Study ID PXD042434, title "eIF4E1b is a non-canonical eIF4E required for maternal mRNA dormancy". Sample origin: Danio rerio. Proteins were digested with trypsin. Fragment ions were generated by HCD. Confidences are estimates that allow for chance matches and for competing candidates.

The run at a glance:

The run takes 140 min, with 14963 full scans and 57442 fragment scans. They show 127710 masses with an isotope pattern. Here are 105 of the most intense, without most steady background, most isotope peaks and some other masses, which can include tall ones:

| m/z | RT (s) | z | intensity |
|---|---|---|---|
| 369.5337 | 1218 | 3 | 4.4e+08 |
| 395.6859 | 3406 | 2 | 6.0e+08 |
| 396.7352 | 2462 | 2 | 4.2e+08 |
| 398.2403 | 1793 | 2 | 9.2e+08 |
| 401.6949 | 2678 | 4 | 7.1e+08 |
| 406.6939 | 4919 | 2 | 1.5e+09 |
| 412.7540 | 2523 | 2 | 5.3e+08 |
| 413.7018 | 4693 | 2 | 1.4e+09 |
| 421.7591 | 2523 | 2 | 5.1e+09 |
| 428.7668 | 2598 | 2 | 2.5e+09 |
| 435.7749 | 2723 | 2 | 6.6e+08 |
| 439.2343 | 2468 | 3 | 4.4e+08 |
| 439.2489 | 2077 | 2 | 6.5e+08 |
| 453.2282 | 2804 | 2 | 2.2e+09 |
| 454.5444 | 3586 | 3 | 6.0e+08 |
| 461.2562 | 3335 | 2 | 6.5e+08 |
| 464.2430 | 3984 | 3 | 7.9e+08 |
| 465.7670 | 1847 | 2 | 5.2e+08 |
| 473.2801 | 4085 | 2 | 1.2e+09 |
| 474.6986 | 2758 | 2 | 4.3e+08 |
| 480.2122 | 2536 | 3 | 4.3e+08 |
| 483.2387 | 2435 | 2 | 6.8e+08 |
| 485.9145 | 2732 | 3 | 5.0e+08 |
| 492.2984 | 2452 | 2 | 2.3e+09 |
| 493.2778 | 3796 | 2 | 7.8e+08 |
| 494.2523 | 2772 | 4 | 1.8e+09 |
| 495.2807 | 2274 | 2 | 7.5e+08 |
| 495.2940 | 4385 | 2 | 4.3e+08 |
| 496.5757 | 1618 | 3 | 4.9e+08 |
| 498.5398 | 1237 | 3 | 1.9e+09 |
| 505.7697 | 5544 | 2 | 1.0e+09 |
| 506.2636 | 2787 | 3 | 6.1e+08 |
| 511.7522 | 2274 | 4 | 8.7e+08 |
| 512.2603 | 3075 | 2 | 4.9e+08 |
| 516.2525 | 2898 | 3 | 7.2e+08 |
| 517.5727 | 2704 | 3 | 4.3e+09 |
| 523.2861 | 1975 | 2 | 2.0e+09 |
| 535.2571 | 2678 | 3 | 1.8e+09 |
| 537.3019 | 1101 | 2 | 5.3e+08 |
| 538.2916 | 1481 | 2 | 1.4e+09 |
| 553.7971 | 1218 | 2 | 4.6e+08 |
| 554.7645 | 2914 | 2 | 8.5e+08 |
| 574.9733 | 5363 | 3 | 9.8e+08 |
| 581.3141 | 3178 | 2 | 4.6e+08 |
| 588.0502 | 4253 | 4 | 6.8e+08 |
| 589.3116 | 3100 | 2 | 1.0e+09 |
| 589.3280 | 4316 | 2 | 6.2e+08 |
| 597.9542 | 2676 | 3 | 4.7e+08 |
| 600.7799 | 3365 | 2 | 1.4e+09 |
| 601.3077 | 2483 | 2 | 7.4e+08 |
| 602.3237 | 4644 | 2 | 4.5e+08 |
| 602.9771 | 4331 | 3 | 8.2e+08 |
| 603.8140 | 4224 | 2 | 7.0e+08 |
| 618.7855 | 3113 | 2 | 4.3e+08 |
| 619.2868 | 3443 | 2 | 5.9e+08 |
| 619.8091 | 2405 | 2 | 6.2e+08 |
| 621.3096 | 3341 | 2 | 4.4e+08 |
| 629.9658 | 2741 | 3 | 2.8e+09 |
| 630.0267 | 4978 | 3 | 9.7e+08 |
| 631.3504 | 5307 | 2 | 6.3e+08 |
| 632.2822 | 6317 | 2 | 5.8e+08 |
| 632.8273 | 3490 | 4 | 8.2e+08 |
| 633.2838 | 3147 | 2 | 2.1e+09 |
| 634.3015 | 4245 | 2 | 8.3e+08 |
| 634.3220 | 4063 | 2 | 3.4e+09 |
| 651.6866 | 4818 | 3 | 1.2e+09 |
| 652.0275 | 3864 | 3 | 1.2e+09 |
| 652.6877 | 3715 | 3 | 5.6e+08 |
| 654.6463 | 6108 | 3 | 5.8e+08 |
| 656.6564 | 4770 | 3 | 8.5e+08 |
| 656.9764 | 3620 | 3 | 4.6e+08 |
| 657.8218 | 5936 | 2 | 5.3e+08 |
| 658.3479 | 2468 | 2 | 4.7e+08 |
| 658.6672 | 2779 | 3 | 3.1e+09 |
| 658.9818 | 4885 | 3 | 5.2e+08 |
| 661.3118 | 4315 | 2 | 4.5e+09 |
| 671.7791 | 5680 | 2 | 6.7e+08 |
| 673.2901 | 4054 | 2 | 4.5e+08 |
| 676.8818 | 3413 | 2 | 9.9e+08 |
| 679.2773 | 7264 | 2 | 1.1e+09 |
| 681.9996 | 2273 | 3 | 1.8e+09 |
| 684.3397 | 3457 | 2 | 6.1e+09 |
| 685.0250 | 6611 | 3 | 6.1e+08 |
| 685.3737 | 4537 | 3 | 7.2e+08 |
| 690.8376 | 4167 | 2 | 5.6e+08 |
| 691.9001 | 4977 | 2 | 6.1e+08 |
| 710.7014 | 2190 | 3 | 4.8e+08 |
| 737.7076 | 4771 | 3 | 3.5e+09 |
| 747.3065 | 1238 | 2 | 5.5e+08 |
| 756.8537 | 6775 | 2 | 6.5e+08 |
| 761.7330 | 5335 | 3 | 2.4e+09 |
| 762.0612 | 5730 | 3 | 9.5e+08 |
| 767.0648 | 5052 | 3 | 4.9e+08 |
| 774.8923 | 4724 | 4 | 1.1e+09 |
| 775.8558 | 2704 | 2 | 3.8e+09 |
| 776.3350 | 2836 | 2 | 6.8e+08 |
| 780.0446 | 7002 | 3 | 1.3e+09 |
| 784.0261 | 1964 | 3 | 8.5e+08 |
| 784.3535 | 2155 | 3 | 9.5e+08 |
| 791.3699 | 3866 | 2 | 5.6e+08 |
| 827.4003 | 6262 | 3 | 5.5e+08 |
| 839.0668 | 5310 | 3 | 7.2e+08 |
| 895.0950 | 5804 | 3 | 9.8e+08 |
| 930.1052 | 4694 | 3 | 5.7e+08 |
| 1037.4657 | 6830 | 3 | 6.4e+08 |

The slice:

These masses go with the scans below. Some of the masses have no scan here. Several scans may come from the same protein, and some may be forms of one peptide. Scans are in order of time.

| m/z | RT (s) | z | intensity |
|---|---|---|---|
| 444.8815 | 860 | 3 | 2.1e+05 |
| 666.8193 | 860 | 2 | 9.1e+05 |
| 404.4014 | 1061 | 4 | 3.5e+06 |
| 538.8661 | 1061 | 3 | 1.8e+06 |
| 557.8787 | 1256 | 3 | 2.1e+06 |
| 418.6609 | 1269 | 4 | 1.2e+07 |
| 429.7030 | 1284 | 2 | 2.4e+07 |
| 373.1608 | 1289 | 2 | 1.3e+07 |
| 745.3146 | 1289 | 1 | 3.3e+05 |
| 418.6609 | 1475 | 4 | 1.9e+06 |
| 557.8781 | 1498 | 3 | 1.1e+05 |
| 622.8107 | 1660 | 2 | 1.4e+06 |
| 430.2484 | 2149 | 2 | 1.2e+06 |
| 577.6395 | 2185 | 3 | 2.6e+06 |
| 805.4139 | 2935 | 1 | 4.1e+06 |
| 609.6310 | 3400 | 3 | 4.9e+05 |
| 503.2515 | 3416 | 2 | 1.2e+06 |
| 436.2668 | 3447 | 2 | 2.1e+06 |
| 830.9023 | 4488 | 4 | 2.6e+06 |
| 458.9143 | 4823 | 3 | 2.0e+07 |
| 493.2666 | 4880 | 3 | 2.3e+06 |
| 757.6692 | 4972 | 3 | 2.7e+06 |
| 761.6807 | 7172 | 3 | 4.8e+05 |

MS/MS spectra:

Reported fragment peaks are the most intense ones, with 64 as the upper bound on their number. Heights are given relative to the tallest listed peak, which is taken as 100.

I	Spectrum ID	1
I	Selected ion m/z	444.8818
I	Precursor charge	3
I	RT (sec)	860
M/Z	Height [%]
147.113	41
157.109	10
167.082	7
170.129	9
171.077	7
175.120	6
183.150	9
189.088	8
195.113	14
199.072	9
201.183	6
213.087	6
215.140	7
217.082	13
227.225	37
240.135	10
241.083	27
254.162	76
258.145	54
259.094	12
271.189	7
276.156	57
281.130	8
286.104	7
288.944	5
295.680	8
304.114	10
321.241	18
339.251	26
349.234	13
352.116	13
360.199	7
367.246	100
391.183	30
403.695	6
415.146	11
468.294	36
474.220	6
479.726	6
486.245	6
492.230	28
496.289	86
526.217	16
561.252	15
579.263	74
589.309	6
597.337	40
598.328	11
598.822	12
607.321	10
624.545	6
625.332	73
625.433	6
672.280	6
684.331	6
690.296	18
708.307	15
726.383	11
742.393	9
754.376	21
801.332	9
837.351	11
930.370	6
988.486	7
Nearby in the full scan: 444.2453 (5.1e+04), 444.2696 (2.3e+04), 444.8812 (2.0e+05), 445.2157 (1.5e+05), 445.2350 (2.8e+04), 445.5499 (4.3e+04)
Candidate peptides: {"RPIEEESTDEK": "confident, 99%"}
Protein: Interleukin enhancer-binding factor 3 homolog (ilf3, Q6NXA4)
Interpreted peaks: 147.113 [y1] | 171.077 [int. ST-H2O] | 175.120 [b3-H2O^2+] | 189.088 [int. ST] | 199.072 [int. ES-H2O] | 217.082 [int. ES] | 240.135 [b4-NH3^2+] | 241.083 [int. EE-H2O] | 254.162 [b2] | 258.145 [y2-H2O] | 259.094 [int. EE] | 276.156 [y2] | 281.130 [y5-H2O^2+] | 286.104 [int. STD-H2O] | 304.114 [int. STD] | 339.251 [a3] | 349.234 [b3-H2O] | 367.246 [b3] | 391.183 [y3] | 468.294 [a4] | 474.220 [y4-H2O] | 492.230 [y4] | 496.289 [b4] | 561.252 [y5-H2O] | 579.263 [y5] | 597.337 [a5] | 607.321 [b5-H2O] | 625.332 [b5] | 690.296 [y6-H2O] | 708.307 [y6] | 726.383 [a6] | 754.376 [b6] | 837.351 [y7]

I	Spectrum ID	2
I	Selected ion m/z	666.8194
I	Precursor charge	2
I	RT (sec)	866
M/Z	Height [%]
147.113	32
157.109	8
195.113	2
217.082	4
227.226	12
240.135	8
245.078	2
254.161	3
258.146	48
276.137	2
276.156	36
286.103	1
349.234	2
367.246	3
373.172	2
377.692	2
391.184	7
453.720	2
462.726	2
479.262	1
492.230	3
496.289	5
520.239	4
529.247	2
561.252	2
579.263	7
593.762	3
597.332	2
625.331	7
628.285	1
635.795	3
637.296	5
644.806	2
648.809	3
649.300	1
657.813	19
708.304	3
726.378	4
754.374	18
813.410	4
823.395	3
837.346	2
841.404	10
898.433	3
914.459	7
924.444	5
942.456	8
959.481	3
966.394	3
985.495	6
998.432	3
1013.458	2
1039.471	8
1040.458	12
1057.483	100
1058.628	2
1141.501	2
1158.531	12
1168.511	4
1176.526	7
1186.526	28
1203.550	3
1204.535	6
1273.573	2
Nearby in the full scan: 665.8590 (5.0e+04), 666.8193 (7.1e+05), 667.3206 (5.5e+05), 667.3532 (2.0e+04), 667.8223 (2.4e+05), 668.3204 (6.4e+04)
The same neutral mass as scan 1, at another charge and at about the same time. The peaks in common include scan 1's b6, y1, y2, y3, y4, y5, y6 and y7.
Candidate peptides: {"RPIEEESTDEK": "confident, 99%"}
Protein: Interleukin enhancer-binding factor 3 homolog (ilf3, Q6NXA4)
Interpreted peaks: 147.113 [y1] | 217.082 [int. ES] | 245.078 [int. DE] | 254.161 [b2] | 258.146 [y2-H2O] | 276.156 [y2] | 349.234 [b3-H2O] | 367.246 [b3] | 373.172 [y3-H2O] | 377.692 [b6^2+] | 391.184 [y3] | 462.726 [b8-H2O^2+] | 479.262 [b4-NH3] | 492.230 [y4] | 496.289 [b4] | 520.239 [b9-H2O^2+] | 529.247 [b9^2+] | 561.252 [y5-H2O] | 579.263 [y5] | 593.762 [b10^2+] | 597.332 [a5] | 625.331 [b5] | 657.813 [precursor-H2O^2+] | 708.304 [y6] | 726.378 [a6] | 754.374 [b6] | 813.410 [a7] | 823.395 [b7-H2O] | 837.346 [y7] | 841.404 [b7] | 914.459 [a8] | 924.444 [b8-H2O] | 942.456 [b8] | 966.394 [y8] | 1039.471 [b9-H2O] | 1040.458 [b9-NH3] | 1057.483 [b9] | 1158.531 [y10-H2O] | 1168.511 [b10-H2O] | 1176.526 [y10] | 1186.526 [b10]

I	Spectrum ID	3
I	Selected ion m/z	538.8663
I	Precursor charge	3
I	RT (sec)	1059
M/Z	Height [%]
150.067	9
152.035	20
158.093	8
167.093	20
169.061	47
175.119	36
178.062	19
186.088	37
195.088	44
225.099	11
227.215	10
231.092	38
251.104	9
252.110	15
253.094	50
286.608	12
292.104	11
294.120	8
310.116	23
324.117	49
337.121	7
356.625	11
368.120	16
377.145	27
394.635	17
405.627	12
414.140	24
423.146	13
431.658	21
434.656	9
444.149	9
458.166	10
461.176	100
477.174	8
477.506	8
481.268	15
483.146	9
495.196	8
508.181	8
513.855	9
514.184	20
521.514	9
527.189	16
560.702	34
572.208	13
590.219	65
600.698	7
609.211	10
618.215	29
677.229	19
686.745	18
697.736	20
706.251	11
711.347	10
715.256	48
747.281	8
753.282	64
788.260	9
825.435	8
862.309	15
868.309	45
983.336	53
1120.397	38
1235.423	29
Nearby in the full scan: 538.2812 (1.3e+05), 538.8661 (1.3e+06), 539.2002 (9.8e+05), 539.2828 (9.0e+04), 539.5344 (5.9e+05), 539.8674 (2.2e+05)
Candidate peptides: {"HGHDHYDYEHC[+45.9877]R": "fairly confident, 85%"}
Protein: Uncharacterized protein LOC100126117 precursor (si:ch73-189n23.1, A0A8M1NG71)
Interpreted peaks: 158.093 [y1-NH3] | 167.093 [a2] | 175.119 [y1] | 195.088 [b2] | 225.099 [int. HD-CO] | 231.092 [y3^2+] | 253.094 [int. HD] | 286.608 [y4-H2O^2+] | 310.116 [int. GHD] | 324.117 [y2] | 377.145 [y5^2+] | 434.656 [y6^2+] | 444.149 [y3-NH3] | 461.176 [y3] | 572.208 [y4-H2O] | 590.219 [y4] | 753.282 [y5] | 868.309 [y6]

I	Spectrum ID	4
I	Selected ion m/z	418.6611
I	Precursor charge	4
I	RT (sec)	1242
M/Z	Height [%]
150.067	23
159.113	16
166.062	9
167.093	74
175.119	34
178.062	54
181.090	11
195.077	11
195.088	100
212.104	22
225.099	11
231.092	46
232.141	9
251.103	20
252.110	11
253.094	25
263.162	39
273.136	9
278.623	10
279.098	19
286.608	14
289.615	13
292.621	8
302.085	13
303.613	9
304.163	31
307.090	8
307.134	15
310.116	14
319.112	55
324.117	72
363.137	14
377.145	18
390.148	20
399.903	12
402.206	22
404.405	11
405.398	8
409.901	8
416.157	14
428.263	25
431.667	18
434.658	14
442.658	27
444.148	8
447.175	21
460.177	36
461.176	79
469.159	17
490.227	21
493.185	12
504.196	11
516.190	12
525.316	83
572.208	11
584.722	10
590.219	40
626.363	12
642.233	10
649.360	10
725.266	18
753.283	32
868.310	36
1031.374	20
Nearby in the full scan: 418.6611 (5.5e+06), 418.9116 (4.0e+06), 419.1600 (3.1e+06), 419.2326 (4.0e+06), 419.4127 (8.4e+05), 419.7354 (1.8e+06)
Compared with scan 3, the neutral mass is about 57.04 Da heavier. The peaks in common include that scan's y2, y3, y3^2+, y4, y5, y5^2+, y6 and y6^2+.
Candidate peptides: {"GHGHDHYDYEHC[+45.9877]R": "fairly confident, 90%"}
Protein: Uncharacterized protein LOC100126117 precursor (si:ch73-189n23.1, A0A8M1NG71)
Interpreted peaks: 167.093 [a2] | 175.119 [y1] | 195.088 [b2] | 225.099 [int. HD-CO] | 231.092 [y3^2+] | 251.103 [int. YD-CO] | 252.110 [b3] | 253.094 [int. HD] | 279.098 [int. YD] | 286.608 [y4-H2O^2+] | 307.090 [y2-NH3] | 310.116 [int. GHD] | 324.117 [y2] | 377.145 [y5^2+] | 390.148 [y8^3+] | 404.405 [y12^4+] | 416.157 [int. DHY] | 434.658 [y6^2+] | 444.148 [y3-NH3] | 447.175 [int. HGHD] | 460.177 [b8^2+] | 461.176 [y3] | 493.185 [y11^3+] | 504.196 [b5] | 516.190 [y7^2+] | 572.208 [y4-H2O] | 584.722 [y8^2+] | 590.219 [y4] | 642.233 [y9^2+] | 753.283 [y5] | 868.310 [y6] | 1031.374 [y7]

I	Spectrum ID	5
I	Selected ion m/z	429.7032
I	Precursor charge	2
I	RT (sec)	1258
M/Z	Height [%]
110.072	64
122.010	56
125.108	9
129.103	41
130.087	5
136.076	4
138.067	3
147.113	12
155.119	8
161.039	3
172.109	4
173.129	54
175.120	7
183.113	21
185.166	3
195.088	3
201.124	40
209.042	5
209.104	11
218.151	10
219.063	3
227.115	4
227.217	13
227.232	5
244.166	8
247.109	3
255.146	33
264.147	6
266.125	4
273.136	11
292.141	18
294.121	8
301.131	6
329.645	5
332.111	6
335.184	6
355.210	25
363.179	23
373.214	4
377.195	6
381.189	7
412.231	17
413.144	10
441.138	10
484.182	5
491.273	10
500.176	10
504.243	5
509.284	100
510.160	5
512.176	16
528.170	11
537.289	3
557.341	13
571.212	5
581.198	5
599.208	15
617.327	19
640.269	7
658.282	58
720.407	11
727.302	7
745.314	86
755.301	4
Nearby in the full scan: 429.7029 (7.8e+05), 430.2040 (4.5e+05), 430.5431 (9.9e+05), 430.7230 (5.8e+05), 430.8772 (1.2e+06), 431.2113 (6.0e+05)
Candidate peptides: {"LSC[+45.9877]PGHAK": "fairly confident, 90%"}
Protein: Uncharacterized protein LOC100126117 precursor (si:ch73-189n23.1, A0A8M1NG71)
Interpreted peaks: 110.072 [immonium H] | 129.103 [y1-H2O] | 130.087 [y1-NH3] | 147.113 [y1] | 173.129 [a2] | 183.113 [b2-H2O] | 195.088 [int. GH] | 201.124 [b2] | 209.104 [int. HA] | 218.151 [y2] | 255.146 [y5^2+] | 266.125 [int. GHA] | 292.141 [int. PGH] | 329.645 [y6^2+] | 332.111 [b3-H2O] | 355.210 [y3] | 363.179 [int. PGHA] | 412.231 [y4] | 441.138 [int. C[+45.9877]PGH] | 509.284 [y5] | 658.282 [y6] | 727.302 [y7-H2O] | 745.314 [y7]

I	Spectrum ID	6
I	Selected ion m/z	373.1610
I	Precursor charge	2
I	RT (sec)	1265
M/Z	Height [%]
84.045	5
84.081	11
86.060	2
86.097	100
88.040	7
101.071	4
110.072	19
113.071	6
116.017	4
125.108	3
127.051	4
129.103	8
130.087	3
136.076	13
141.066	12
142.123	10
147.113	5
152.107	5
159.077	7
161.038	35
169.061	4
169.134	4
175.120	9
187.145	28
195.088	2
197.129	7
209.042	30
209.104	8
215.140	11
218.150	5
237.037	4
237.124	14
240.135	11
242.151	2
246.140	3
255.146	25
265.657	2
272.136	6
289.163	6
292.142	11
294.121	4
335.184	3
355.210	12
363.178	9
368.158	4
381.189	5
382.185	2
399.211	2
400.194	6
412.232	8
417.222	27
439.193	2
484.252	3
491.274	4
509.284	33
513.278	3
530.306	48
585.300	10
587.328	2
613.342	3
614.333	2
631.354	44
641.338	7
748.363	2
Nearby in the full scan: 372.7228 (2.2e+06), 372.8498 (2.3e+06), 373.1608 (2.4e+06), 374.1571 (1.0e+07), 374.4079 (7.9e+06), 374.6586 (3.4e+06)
Relative to scan 5, this peptide measures about 113.08 Da lighter. The peaks in common include scan 5's y1, y2, y3, y4, y5 and y5^2+.
Candidate peptides: {"SC[+45.9877]PGHAK": "fairly confident, 85%"}
Protein: Uncharacterized protein LOC100126117 precursor (si:ch73-189n23.1, A0A8M1NG71)
Interpreted peaks: 84.081 [immonium K-NH3] | 110.072 [immonium H] | 129.103 [y1-H2O] | 130.087 [y1-NH3] | 147.113 [y1] | 209.042 [a2] | 218.150 [y2] | 237.037 [b2] | 255.146 [y5^2+] | 292.142 [int. PGH] | 355.210 [y3] | 363.178 [int. PGHA] | 412.232 [y4] | 509.284 [y5]

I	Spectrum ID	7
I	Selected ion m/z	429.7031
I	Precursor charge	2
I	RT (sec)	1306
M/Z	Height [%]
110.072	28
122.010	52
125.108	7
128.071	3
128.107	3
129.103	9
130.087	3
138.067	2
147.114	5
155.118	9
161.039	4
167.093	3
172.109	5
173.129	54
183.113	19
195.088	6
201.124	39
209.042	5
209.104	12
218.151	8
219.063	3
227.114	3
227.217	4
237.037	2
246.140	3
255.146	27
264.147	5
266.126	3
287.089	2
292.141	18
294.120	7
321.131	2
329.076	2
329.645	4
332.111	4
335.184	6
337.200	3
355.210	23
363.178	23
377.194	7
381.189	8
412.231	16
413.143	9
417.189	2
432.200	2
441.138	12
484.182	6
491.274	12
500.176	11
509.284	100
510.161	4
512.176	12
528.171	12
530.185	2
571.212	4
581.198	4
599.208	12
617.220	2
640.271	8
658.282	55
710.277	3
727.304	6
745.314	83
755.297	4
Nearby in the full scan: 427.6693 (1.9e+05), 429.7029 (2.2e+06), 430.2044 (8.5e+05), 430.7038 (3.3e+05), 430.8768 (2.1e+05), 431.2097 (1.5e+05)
The same precursor as scan 5. Recurring here: scan 5's y2, y3, y4, y5, y5^2+, y6, y6^2+ and y7.
Candidate peptides: {"LSC[+45.9877]PGHAK": "fairly confident, 90%"}
Protein: Uncharacterized protein LOC100126117 precursor (si:ch73-189n23.1, A0A8M1NG71)
Interpreted peaks: 110.072 [immonium H] | 129.103 [y1-H2O] | 130.087 [y1-NH3] | 147.114 [y1] | 167.093 [int. GH-CO] | 173.129 [a2] | 183.113 [b2-H2O] | 195.088 [int. GH] | 201.124 [b2] | 209.042 [int. SC[+45.9877]-CO] | 209.104 [int. HA] | 218.151 [y2] | 237.037 [int. SC[+45.9877]] | 255.146 [y5^2+] | 266.126 [int. GHA] | 292.141 [int. PGH] | 321.131 [b6^2+] | 329.645 [y6^2+] | 332.111 [b3-H2O] | 337.200 [y3-H2O] | 355.210 [y3] | 363.178 [int. PGHA] | 412.231 [y4] | 441.138 [int. C[+45.9877]PGH] | 509.284 [y5] | 658.282 [y6] | 727.304 [y7-H2O] | 745.314 [y7]

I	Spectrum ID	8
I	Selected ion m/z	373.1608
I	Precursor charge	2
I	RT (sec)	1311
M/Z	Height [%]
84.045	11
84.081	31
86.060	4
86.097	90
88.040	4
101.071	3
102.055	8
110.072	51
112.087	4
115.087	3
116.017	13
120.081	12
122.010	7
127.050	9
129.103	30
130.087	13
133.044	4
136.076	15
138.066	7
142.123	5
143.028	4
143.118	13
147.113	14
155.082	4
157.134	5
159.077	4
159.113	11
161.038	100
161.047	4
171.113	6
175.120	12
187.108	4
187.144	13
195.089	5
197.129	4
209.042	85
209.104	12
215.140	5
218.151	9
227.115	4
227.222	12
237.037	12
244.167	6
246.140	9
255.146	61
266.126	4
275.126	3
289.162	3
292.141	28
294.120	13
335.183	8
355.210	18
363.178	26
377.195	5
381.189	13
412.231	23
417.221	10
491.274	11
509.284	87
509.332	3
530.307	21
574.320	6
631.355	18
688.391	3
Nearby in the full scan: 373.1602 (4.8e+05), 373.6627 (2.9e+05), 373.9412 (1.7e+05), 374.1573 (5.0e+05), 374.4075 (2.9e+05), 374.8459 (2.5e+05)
The same precursor as scan 6. Shared peaks include that scan's b2, y1, y2, y3, y4, y5 and y5^2+.
Candidate peptides: {"SC[+45.9877]PGHAK": "fairly confident, 85%"}
Protein: Uncharacterized protein LOC100126117 precursor (si:ch73-189n23.1, A0A8M1NG71)
Interpreted peaks: 84.081 [immonium K-NH3] | 110.072 [immonium H] | 129.103 [y1-H2O] | 130.087 [y1-NH3] | 147.113 [y1] | 209.042 [a2] | 218.151 [y2] | 237.037 [b2] | 255.146 [y5^2+] | 266.126 [int. GHA] | 292.141 [int. PGH] | 355.210 [y3] | 363.178 [int. PGHA] | 412.231 [y4] | 509.284 [y5]

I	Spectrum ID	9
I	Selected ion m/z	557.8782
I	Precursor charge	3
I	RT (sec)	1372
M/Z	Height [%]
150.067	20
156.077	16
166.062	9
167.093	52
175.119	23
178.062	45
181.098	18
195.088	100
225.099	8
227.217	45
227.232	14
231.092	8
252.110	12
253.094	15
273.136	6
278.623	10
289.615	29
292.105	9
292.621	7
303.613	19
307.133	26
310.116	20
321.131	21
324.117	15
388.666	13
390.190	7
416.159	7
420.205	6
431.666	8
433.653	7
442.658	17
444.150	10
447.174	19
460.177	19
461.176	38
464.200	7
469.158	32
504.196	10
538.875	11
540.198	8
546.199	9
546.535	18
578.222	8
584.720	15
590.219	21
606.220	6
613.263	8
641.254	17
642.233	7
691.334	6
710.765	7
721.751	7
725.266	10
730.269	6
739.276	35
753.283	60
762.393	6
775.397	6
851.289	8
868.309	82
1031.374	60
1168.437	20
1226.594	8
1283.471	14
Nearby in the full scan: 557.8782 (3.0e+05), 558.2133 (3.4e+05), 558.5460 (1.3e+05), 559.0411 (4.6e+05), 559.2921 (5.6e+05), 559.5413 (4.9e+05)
The same neutral mass as scan 4, in a different charge state, but 2 min later. The peaks in common include scan 4's y3, y3^2+, y4, y5, y6, y7, y8^2+ and y9^2+.
Candidate peptides: {"GHGHDHYDYEHC[+45.9877]R": "fairly confident, 90%"}
Protein: Uncharacterized protein LOC100126117 precursor (si:ch73-189n23.1, A0A8M1NG71)
Interpreted peaks: 167.093 [a2] | 175.119 [y1] | 195.088 [b2] | 225.099 [int. HD-CO] | 231.092 [y3^2+] | 252.110 [b3] | 253.094 [int. HD] | 310.116 [int. GHD] | 321.131 [b6^2+] | 324.117 [y2] | 416.159 [int. DHY] | 444.150 [y3-NH3] | 447.174 [int. HGHD] | 460.177 [b8^2+] | 461.176 [y3] | 504.196 [b5] | 538.875 [y12^3+] | 584.720 [y8^2+] | 590.219 [y4] | 613.263 [a6] | 641.254 [b6] | 642.233 [y9^2+] | 710.765 [y10^2+] | 730.269 [y11-H2O^2+] | 739.276 [y11^2+] | 753.283 [y5] | 851.289 [y6-NH3] | 868.309 [y6] | 1031.374 [y7] | 1168.437 [y8] | 1283.471 [y9]

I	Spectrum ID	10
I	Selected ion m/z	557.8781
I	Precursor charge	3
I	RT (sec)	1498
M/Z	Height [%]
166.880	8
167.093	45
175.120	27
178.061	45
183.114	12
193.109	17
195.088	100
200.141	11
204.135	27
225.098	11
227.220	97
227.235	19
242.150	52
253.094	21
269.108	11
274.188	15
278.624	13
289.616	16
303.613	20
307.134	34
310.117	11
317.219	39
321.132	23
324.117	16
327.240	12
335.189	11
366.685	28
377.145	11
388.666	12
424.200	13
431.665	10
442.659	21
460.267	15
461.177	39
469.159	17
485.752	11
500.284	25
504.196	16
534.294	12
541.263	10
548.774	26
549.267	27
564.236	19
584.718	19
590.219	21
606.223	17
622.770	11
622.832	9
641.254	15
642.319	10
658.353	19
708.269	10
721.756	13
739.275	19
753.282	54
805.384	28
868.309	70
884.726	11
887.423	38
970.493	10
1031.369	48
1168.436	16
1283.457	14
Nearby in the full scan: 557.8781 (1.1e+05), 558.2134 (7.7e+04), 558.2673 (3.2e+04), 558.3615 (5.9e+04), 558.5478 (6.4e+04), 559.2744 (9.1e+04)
Same precursor as scan 9, but 2 min later. Recurring here: that scan's y4, y5, y6, y7, y8, y8^2+, y9 and y11^2+.
Candidate peptides: {"GHGHDHYDYEHC[+45.9877]R": "fairly confident, 90%"}
Protein: Uncharacterized protein LOC100126117 precursor (si:ch73-189n23.1, A0A8M1NG71)
Interpreted peaks: 167.093 [a2] | 175.120 [y1] | 195.088 [b2] | 310.117 [int. GHD] | 321.132 [b6^2+] | 324.117 [y2] | 377.145 [y5^2+] | 461.177 [y3] | 504.196 [b5] | 584.718 [y8^2+] | 590.219 [y4] | 641.254 [b6] | 739.275 [y11^2+] | 753.282 [y5] | 868.309 [y6] | 1031.369 [y7] | 1168.436 [y8] | 1283.457 [y9]

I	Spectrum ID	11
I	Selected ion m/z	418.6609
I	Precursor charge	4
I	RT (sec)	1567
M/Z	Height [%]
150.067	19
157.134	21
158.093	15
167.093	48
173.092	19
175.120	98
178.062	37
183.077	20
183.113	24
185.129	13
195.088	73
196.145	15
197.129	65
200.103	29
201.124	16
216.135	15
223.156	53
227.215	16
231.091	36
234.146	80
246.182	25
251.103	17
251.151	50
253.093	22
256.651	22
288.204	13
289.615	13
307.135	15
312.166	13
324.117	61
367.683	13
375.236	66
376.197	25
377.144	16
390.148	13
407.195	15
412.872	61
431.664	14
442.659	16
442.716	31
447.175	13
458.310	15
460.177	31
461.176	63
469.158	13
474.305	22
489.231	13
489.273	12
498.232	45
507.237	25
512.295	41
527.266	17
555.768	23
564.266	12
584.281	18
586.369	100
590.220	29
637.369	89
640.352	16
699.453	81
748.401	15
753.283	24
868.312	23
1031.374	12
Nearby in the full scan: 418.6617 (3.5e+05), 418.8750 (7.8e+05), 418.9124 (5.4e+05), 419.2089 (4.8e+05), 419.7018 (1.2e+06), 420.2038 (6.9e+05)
Same precursor as scan 4, but 5 min later. Recurring here: that scan's y3, y3^2+, y4, y5, y5^2+, y6, y7 and y8^3+.
Candidate peptides: {"GHGHDHYDYEHC[+45.9877]R": "fairly confident, 90%"}
Protein: Uncharacterized protein LOC100126117 precursor (si:ch73-189n23.1, A0A8M1NG71)
Interpreted peaks: 158.093 [y1-NH3] | 167.093 [a2] | 175.120 [y1] | 195.088 [b2] | 231.091 [y3^2+] | 324.117 [y2] | 377.144 [y5^2+] | 390.148 [y8^3+] | 447.175 [int. HGHD] | 460.177 [b8^2+] | 461.176 [y3] | 590.220 [y4] | 753.283 [y5] | 868.312 [y6] | 1031.374 [y7]

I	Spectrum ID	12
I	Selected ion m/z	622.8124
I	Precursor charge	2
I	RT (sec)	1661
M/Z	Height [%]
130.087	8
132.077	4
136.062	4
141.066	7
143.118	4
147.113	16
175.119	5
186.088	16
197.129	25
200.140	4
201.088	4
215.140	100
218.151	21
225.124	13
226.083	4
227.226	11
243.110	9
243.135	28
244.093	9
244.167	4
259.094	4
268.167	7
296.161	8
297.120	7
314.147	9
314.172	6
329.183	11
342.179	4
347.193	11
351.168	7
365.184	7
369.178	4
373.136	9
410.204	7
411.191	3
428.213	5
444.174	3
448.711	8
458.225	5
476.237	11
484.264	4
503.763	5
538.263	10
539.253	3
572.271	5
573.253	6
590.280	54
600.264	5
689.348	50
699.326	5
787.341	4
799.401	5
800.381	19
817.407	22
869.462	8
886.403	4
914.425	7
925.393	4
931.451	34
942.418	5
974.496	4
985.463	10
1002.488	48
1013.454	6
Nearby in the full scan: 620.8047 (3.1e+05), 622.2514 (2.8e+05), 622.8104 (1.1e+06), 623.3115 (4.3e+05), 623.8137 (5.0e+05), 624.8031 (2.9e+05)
Candidate peptides: {"ELANQVNEEAK": "confident, 99%"}
Protein: FACT complex subunit (supt16h, A5A4L9)
Interpreted peaks: 130.087 [y1-NH3] | 147.113 [y1] | 186.088 [int. AN] | 200.140 [y2-H2O] | 201.088 [int. EA] | 215.140 [a2] | 218.151 [y2] | 225.124 [b2-H2O] | 226.083 [int. NE-H2O] | 243.110 [int. NQ] | 243.135 [b2] | 244.093 [int. NE] | 259.094 [int. EE] | 296.161 [b3-H2O] | 314.147 [int. ANQ] | 314.172 [b3] | 329.183 [y3-H2O] | 342.179 [int. NQV] | 347.193 [y3] | 373.136 [int. NEE] | 410.204 [b4-H2O] | 411.191 [b4-NH3] | 428.213 [b4] | 444.174 [int. NEEA] | 458.225 [y4-H2O] | 476.237 [y4] | 538.263 [b5-H2O] | 539.253 [b5-NH3] | 572.271 [y5-H2O] | 573.253 [y5-NH3] | 590.280 [y5] | 689.348 [y6] | 799.401 [y7-H2O] | 800.381 [y7-NH3] | 817.407 [y7] | 914.425 [y8-NH3] | 931.451 [y8] | 985.463 [y9-NH3] | 1002.488 [y9]

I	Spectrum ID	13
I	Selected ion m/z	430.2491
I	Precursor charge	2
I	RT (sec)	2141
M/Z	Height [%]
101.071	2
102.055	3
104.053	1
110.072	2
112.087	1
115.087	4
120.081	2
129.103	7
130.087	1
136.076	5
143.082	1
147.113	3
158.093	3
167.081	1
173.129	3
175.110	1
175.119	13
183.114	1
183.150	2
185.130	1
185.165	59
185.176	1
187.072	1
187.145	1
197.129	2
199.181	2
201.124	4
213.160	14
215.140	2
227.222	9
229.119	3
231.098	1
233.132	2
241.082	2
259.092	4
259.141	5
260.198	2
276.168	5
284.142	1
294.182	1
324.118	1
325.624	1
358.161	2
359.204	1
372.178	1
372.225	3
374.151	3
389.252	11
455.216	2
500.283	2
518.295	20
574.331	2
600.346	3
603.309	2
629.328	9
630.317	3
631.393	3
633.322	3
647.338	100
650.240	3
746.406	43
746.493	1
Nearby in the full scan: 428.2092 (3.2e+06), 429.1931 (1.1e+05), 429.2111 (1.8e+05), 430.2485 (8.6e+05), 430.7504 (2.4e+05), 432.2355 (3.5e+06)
Candidate peptides: {"IVEELTR": "fairly confident, 90%", "LVEELTR": "doubtful, 5%"}
The sequence fits with Ile and with Leu.
Protein: DNA damage-binding protein 1 isoform X1 (ddb1, A0AC58HT31)
Interpreted peaks for the first candidate: 102.055 [immonium E] | 112.087 [immonium R-NH3] | 158.093 [y1-NH3] | 175.119 [y1] | 185.165 [a2] | 187.145 [int. LT-CO] | 197.129 [int. LT-H2O] | 201.124 [int. VE-CO] | 213.160 [b2] | 215.140 [int. LT] | 229.119 [int. VE] | 231.098 [int. EE-CO] | 241.082 [int. EE-H2O] | 259.092 [int. EE] | 259.141 [y2-NH3] | 276.168 [y2] | 358.161 [int. VEE] | 372.178 [int. EEL] | 372.225 [y3-NH3] | 389.252 [y3] | 500.283 [y4-H2O] | 518.295 [y4] | 629.328 [y5-H2O] | 630.317 [y5-NH3] | 647.338 [y5] | 746.406 [y6]

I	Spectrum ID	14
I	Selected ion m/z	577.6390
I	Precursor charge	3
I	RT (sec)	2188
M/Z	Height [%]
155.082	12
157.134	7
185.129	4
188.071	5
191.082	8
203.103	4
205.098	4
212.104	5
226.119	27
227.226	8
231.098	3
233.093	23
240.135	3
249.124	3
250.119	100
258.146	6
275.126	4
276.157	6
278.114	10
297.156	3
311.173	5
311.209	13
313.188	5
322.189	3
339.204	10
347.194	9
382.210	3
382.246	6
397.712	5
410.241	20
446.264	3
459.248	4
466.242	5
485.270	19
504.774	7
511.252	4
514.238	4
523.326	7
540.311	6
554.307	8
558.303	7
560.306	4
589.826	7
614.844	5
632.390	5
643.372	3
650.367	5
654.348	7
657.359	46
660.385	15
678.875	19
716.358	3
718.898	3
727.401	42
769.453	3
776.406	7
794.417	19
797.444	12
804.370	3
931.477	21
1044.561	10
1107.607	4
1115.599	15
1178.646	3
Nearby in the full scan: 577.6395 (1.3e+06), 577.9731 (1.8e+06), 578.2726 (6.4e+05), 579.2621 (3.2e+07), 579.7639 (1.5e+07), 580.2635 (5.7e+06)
Candidate peptides: no confident match

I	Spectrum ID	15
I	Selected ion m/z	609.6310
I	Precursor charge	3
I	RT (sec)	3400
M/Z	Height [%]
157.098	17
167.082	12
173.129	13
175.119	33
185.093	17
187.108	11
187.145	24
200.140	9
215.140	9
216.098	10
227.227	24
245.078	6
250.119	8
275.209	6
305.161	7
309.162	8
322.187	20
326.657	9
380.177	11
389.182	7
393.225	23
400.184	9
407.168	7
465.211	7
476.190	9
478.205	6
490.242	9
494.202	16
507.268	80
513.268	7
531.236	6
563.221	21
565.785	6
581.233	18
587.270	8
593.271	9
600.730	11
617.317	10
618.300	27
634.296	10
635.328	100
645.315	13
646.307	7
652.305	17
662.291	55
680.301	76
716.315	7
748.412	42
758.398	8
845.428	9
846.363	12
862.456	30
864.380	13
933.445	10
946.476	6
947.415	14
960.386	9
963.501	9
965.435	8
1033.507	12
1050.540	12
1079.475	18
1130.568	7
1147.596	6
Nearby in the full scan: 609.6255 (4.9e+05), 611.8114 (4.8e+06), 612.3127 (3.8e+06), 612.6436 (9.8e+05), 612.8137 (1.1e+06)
Candidate peptides: {"SPGDHSVPSTNLQNAFR": "confident, 99%"}
Protein: FACT complex subunit (supt16h, A5A4L9)
Interpreted peaks: 157.098 [a2] | 167.082 [b2-H2O] | 175.119 [y1] | 185.093 [b2] | 187.108 [int. SV] | 216.098 [int. TN] | 305.161 [y2-NH3] | 322.187 [y2] | 380.177 [b8-H2O^2+] | 389.182 [b8^2+] | 393.225 [y3] | 400.184 [int. PSTN] | 407.168 [int. PGDH] | 476.190 [b5-H2O] | 490.242 [y4-NH3] | 494.202 [b5] | 507.268 [y4] | 513.268 [int. PSTNL] | 531.236 [b11-H2O^2+] | 563.221 [b6-H2O] | 565.785 [y10-NH3^2+] | 581.233 [b6] | 593.271 [int. PGDHSV] | 618.300 [y5-NH3] | 635.328 [y5] | 652.305 [b13-NH3^2+] | 662.291 [b7-H2O] | 680.301 [b7] | 748.412 [y6] | 845.428 [y7-NH3] | 862.456 [y7] | 864.380 [b9] | 946.476 [y8-NH3] | 963.501 [y8] | 965.435 [b10] | 1033.507 [y9-NH3] | 1050.540 [y9] | 1079.475 [b11] | 1130.568 [y10-NH3] | 1147.596 [y10]

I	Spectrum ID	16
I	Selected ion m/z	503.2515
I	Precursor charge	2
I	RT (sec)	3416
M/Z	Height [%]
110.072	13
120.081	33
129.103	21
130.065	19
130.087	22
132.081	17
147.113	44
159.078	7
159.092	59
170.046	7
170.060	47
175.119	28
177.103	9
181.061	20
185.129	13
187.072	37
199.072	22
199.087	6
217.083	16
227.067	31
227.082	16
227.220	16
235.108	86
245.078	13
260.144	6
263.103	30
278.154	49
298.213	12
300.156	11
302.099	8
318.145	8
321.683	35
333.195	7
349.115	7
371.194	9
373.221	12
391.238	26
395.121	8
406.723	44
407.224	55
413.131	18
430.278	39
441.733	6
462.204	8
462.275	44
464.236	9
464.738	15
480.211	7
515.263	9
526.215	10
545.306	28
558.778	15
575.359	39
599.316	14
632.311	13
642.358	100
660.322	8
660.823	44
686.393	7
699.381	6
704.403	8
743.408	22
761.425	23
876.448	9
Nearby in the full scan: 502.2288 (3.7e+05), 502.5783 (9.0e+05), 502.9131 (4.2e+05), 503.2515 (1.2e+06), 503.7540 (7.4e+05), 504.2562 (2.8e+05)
Candidate peptides: {"EDGELALMK": "confident, 99%"}
Protein: FACT complex subunit (supt16h, A5A4L9)
Interpreted peaks: 129.103 [y1-H2O] | 130.087 [y1-NH3] | 147.113 [y1] | 217.083 [a2] | 227.067 [b2-H2O] | 245.078 [b2] | 260.144 [y2-H2O] | 278.154 [y2] | 298.213 [int. LAL] | 300.156 [int. GEL] | 302.099 [b3] | 371.194 [int. GELA] | 391.238 [y3] | 413.131 [b4-H2O] | 462.275 [y4] | 526.215 [b5-H2O] | 575.359 [y5] | 686.393 [y6-H2O] | 704.403 [y6] | 743.408 [y7-H2O] | 761.425 [y7] | 876.448 [y8]

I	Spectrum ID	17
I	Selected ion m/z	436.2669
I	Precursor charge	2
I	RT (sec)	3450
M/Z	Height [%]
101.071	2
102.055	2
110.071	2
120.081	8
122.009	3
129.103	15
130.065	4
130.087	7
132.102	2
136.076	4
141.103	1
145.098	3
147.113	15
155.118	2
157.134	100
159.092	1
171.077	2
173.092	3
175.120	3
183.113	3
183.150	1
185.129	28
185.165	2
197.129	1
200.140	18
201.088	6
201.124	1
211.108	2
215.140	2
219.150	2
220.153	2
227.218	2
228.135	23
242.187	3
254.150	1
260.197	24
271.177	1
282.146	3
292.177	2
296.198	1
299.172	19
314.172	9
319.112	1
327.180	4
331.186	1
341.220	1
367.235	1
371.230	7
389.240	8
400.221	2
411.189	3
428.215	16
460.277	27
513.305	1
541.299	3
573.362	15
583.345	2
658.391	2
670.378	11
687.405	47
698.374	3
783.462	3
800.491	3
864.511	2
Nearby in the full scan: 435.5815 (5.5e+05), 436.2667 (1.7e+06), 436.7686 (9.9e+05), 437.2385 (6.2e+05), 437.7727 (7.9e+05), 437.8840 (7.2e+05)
Candidate peptides: {"ALNIAELK": "confident, 99%"}
Protein: Transmembrane protein 214 (tmem214, F1QEL0)
Interpreted peaks: 102.055 [immonium E] | 129.103 [y1-H2O] | 130.087 [y1-NH3] | 147.113 [y1] | 157.134 [a2] | 173.092 [int. AE-CO] | 185.129 [b2] | 200.140 [int. LN-CO] | 201.088 [int. AE] | 228.135 [int. LN] | 242.187 [y2-H2O] | 260.197 [y2] | 271.177 [a3] | 282.146 [b3-NH3] | 299.172 [b3] | 314.172 [int. IAE] | 341.220 [int. LNI] | 371.230 [y3-H2O] | 389.240 [y3] | 428.215 [int. NIAE] | 460.277 [y4] | 573.362 [y5] | 670.378 [y6-NH3] | 687.405 [y6] | 783.462 [y7-NH3] | 800.491 [y7]

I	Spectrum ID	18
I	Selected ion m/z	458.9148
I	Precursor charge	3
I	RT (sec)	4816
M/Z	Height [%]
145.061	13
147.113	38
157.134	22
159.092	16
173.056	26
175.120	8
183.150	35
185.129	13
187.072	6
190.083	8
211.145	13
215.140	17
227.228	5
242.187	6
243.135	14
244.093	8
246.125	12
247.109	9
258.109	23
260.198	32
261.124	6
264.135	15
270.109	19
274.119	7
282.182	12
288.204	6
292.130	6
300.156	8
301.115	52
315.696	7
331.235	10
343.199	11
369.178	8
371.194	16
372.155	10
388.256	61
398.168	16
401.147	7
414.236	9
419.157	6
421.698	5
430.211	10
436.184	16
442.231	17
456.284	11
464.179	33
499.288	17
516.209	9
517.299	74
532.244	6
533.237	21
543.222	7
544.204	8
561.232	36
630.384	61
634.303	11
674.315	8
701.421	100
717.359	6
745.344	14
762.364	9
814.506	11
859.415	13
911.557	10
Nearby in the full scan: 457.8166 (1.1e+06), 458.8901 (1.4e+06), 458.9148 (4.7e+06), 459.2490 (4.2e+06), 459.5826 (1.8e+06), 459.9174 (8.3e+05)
Candidate peptides: no reliable match

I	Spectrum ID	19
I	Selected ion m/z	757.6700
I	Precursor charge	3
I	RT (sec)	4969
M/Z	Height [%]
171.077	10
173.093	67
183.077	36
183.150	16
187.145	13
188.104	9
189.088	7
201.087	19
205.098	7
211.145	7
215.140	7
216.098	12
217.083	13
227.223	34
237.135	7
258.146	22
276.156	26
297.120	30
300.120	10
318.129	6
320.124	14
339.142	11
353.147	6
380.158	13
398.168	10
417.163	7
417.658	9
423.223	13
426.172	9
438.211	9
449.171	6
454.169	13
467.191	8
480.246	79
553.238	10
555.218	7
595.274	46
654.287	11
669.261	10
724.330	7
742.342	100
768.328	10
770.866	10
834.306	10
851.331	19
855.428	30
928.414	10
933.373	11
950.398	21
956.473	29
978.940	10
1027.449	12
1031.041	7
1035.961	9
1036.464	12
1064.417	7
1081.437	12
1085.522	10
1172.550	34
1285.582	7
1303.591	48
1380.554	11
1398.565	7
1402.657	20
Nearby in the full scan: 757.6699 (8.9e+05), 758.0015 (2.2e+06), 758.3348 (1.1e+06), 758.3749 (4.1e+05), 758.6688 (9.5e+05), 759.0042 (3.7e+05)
Candidate peptides: {"EANTDSNHVMSETIFDGFEK": "confident, 99%"}
Protein: Transmembrane protein 214 (tmem214, F1QEL0)
Interpreted peaks: 173.093 [a2] | 183.077 [b2-H2O] | 187.145 [int. TI-CO] | 188.104 [int. NT-CO] | 189.088 [int. TD-CO] | 201.087 [b2] | 205.098 [int. GF] | 215.140 [int. TI] | 216.098 [int. NT] | 217.083 [int. TD] | 237.135 [int. HV] | 258.146 [y2-H2O] | 276.156 [y2] | 297.120 [b3-H2O] | 300.120 [int. SET-H2O] | 318.129 [int. SET] | 320.124 [int. FDG] | 339.142 [int. SNH] | 398.168 [b4-H2O] | 423.223 [y3] | 426.172 [b8-H2O^2+] | 438.211 [int. SNHV] | 449.171 [int. MSET] | 454.169 [int. DSNH] | 467.191 [int. FDGF] | 480.246 [y4] | 595.274 [y5] | 724.330 [y6-H2O] | 742.342 [y6] | 851.331 [b8-H2O] | 855.428 [y7] | 928.414 [y16^2+] | 950.398 [b9-H2O] | 956.473 [y8] | 978.940 [y17^2+] | 1027.449 [y18-NH3^2+] | 1035.961 [y18^2+] | 1036.464 [y18^2+ M+1] | 1081.437 [b10-H2O] | 1085.522 [y9] | 1172.550 [y10] | 1285.582 [y11-H2O] | 1303.591 [y11] | 1398.565 [b13-H2O] | 1402.657 [y12]

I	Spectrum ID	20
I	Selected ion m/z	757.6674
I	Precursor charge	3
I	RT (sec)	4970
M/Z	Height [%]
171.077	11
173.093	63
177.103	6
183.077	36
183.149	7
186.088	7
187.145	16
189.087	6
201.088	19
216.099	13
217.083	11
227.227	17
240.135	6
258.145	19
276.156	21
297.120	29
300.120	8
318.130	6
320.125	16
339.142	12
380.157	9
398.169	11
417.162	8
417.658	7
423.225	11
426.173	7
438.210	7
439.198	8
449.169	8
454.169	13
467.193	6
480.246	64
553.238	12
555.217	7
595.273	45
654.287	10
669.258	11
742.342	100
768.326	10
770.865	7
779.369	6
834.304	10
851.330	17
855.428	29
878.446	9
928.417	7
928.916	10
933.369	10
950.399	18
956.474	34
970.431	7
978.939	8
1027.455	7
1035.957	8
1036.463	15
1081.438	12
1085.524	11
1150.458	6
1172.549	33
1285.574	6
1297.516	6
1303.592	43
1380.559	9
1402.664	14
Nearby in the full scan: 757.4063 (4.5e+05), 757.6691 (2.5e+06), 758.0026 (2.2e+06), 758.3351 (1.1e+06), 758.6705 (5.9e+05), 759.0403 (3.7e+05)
The same precursor as scan 19 and at about the same time. Recurring here: scan 19's y8, y9, y10, y11, y12, y16^2+, y17^2+ and y18^2+.
Candidate peptides: {"EANTDSNHVMSETIFDGFEK": "confident, 99%"}
Protein: Transmembrane protein 214 (tmem214, F1QEL0)
Interpreted peaks: 173.093 [a2] | 183.077 [b2-H2O] | 186.088 [int. AN] | 189.087 [int. TD-CO] | 201.088 [b2] | 216.099 [int. NT] | 217.083 [int. TD] | 258.145 [y2-H2O] | 276.156 [y2] | 297.120 [b3-H2O] | 300.120 [int. SET-H2O] | 318.130 [int. SET] | 320.125 [int. FDG] | 339.142 [int. SNH] | 398.169 [b4-H2O] | 423.225 [y3] | 426.173 [b8-H2O^2+] | 438.210 [int. SNHV] | 449.169 [int. MSET] | 454.169 [int. DSNH] | 467.193 [int. FDGF] | 480.246 [y4] | 595.273 [y5] | 742.342 [y6] | 851.330 [b8-H2O] | 855.428 [y7] | 928.417 [y16^2+] | 928.916 [y16^2+ M+1] | 950.399 [b9-H2O] | 956.474 [y8] | 970.431 [y17-NH3^2+] | 978.939 [y17^2+] | 1027.455 [y18-NH3^2+] | 1035.957 [y18^2+] | 1036.463 [y18^2+ M+1] | 1081.438 [b10-H2O] | 1085.524 [y9] | 1172.549 [y10] | 1285.574 [y11-H2O] | 1297.516 [b12-H2O] | 1303.592 [y11] | 1402.664 [y12]

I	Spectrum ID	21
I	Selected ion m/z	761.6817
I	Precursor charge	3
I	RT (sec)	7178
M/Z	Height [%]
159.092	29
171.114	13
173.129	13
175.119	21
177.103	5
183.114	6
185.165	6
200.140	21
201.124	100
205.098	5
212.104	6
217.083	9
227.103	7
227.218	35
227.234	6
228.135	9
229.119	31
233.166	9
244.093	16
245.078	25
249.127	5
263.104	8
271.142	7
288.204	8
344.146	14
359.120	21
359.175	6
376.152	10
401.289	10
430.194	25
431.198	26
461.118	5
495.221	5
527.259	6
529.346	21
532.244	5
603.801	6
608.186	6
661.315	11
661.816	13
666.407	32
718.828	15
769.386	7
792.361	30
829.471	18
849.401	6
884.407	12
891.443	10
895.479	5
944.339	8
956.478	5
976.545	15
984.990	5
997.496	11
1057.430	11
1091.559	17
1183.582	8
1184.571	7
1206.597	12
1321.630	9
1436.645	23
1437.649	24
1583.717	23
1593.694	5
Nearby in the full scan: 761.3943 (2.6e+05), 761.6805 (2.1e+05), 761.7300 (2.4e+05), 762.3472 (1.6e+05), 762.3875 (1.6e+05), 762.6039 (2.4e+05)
Candidate peptides: {"DLDENIFDDDDFYHQLLR": "confident, 99%"}
Protein: Apoptosis-antagonizing transcription factor (aatf, F1R1W8)
Interpreted peaks: 175.119 [y1] | 200.140 [int. NI-CO] | 201.124 [a2] | 217.083 [int. DE-CO] | 228.135 [int. NI] | 229.119 [b2] | 244.093 [int. EN] | 245.078 [int. DE] | 263.104 [int. FD] | 288.204 [y2] | 344.146 [b3] | 359.120 [int. DEN] | 401.289 [y3] | 461.118 [int. DDDD] | 529.346 [y4] | 603.801 [y9^2+] | 661.315 [y10^2+] | 661.816 [y10^2+ M+1] | 666.407 [y5] | 718.828 [y11^2+] | 792.361 [y12^2+] | 829.471 [y6] | 976.545 [y7] | 1091.559 [y8] | 1206.597 [y9] | 1321.630 [y10] | 1436.645 [y11] | 1437.649 [y11 M+1] | 1583.717 [y12]

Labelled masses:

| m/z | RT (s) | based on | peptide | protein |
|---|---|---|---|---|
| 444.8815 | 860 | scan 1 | RPIEEESTDEK | ilf3 |
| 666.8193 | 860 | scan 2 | RPIEEESTDEK | ilf3 |
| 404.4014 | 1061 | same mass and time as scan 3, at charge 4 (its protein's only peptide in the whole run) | HGHDHYDYEHC[+45.9877]R | si:ch73-189n23.1 (rests on one peptide) |
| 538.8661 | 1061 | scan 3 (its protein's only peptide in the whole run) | HGHDHYDYEHC[+45.9877]R | si:ch73-189n23.1 (rests on one peptide) |
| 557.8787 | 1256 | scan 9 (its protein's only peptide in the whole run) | GHGHDHYDYEHC[+45.9877]R | si:ch73-189n23.1 (rests on one peptide) |
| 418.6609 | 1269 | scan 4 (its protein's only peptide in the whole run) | GHGHDHYDYEHC[+45.9877]R | si:ch73-189n23.1 (rests on one peptide) |
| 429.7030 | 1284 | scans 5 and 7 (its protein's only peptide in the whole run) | LSC[+45.9877]PGHAK | si:ch73-189n23.1 (rests on one peptide) |
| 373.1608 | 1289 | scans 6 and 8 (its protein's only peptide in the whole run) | SC[+45.9877]PGHAK | si:ch73-189n23.1 (rests on one peptide) |
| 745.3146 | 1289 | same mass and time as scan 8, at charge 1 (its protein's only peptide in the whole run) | SC[+45.9877]PGHAK | si:ch73-189n23.1 (rests on one peptide) |
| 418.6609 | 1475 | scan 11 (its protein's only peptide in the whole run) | GHGHDHYDYEHC[+45.9877]R | si:ch73-189n23.1 (rests on one peptide) |
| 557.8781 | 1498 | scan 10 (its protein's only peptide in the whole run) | GHGHDHYDYEHC[+45.9877]R | si:ch73-189n23.1 (rests on one peptide) |
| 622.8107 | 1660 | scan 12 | ELANQVNEEAK | supt16h |
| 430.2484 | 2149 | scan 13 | IVEELTR | ddb1 |
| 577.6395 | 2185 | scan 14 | no label | - |
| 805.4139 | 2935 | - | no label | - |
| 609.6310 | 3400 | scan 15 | SPGDHSVPSTNLQNAFR | supt16h |
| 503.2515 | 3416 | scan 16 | EDGELALMK | supt16h |
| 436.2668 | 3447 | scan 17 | ALNIAELK | tmem214 |
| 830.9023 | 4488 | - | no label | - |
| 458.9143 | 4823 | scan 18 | no label | - |
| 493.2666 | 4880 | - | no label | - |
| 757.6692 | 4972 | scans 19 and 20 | EANTDSNHVMSETIFDGFEK | tmem214 |
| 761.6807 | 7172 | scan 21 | DLDENIFDDDDFYHQLLR | aatf |

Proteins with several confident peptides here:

- Scans 3, 4, 5, 6, 7, 8, 9, 10 and 11: 4 peptides of Uncharacterized protein LOC100126117 precursor (si:ch73-189n23.1, A0A8M1NG71). These scans cover residues 24-36 and 52-59 of its 139 residues.
- Scans 12, 15 and 16: 3 peptides of FACT complex subunit (supt16h, A5A4L9). These scans cover residues 176-184, 481-491 and 608-624 of its 1033 residues.
- Scans 17, 19 and 20: 2 peptides of Transmembrane protein 214 (tmem214, F1QEL0). These scans cover residues 35-54 and 104-111 of its 672 residues.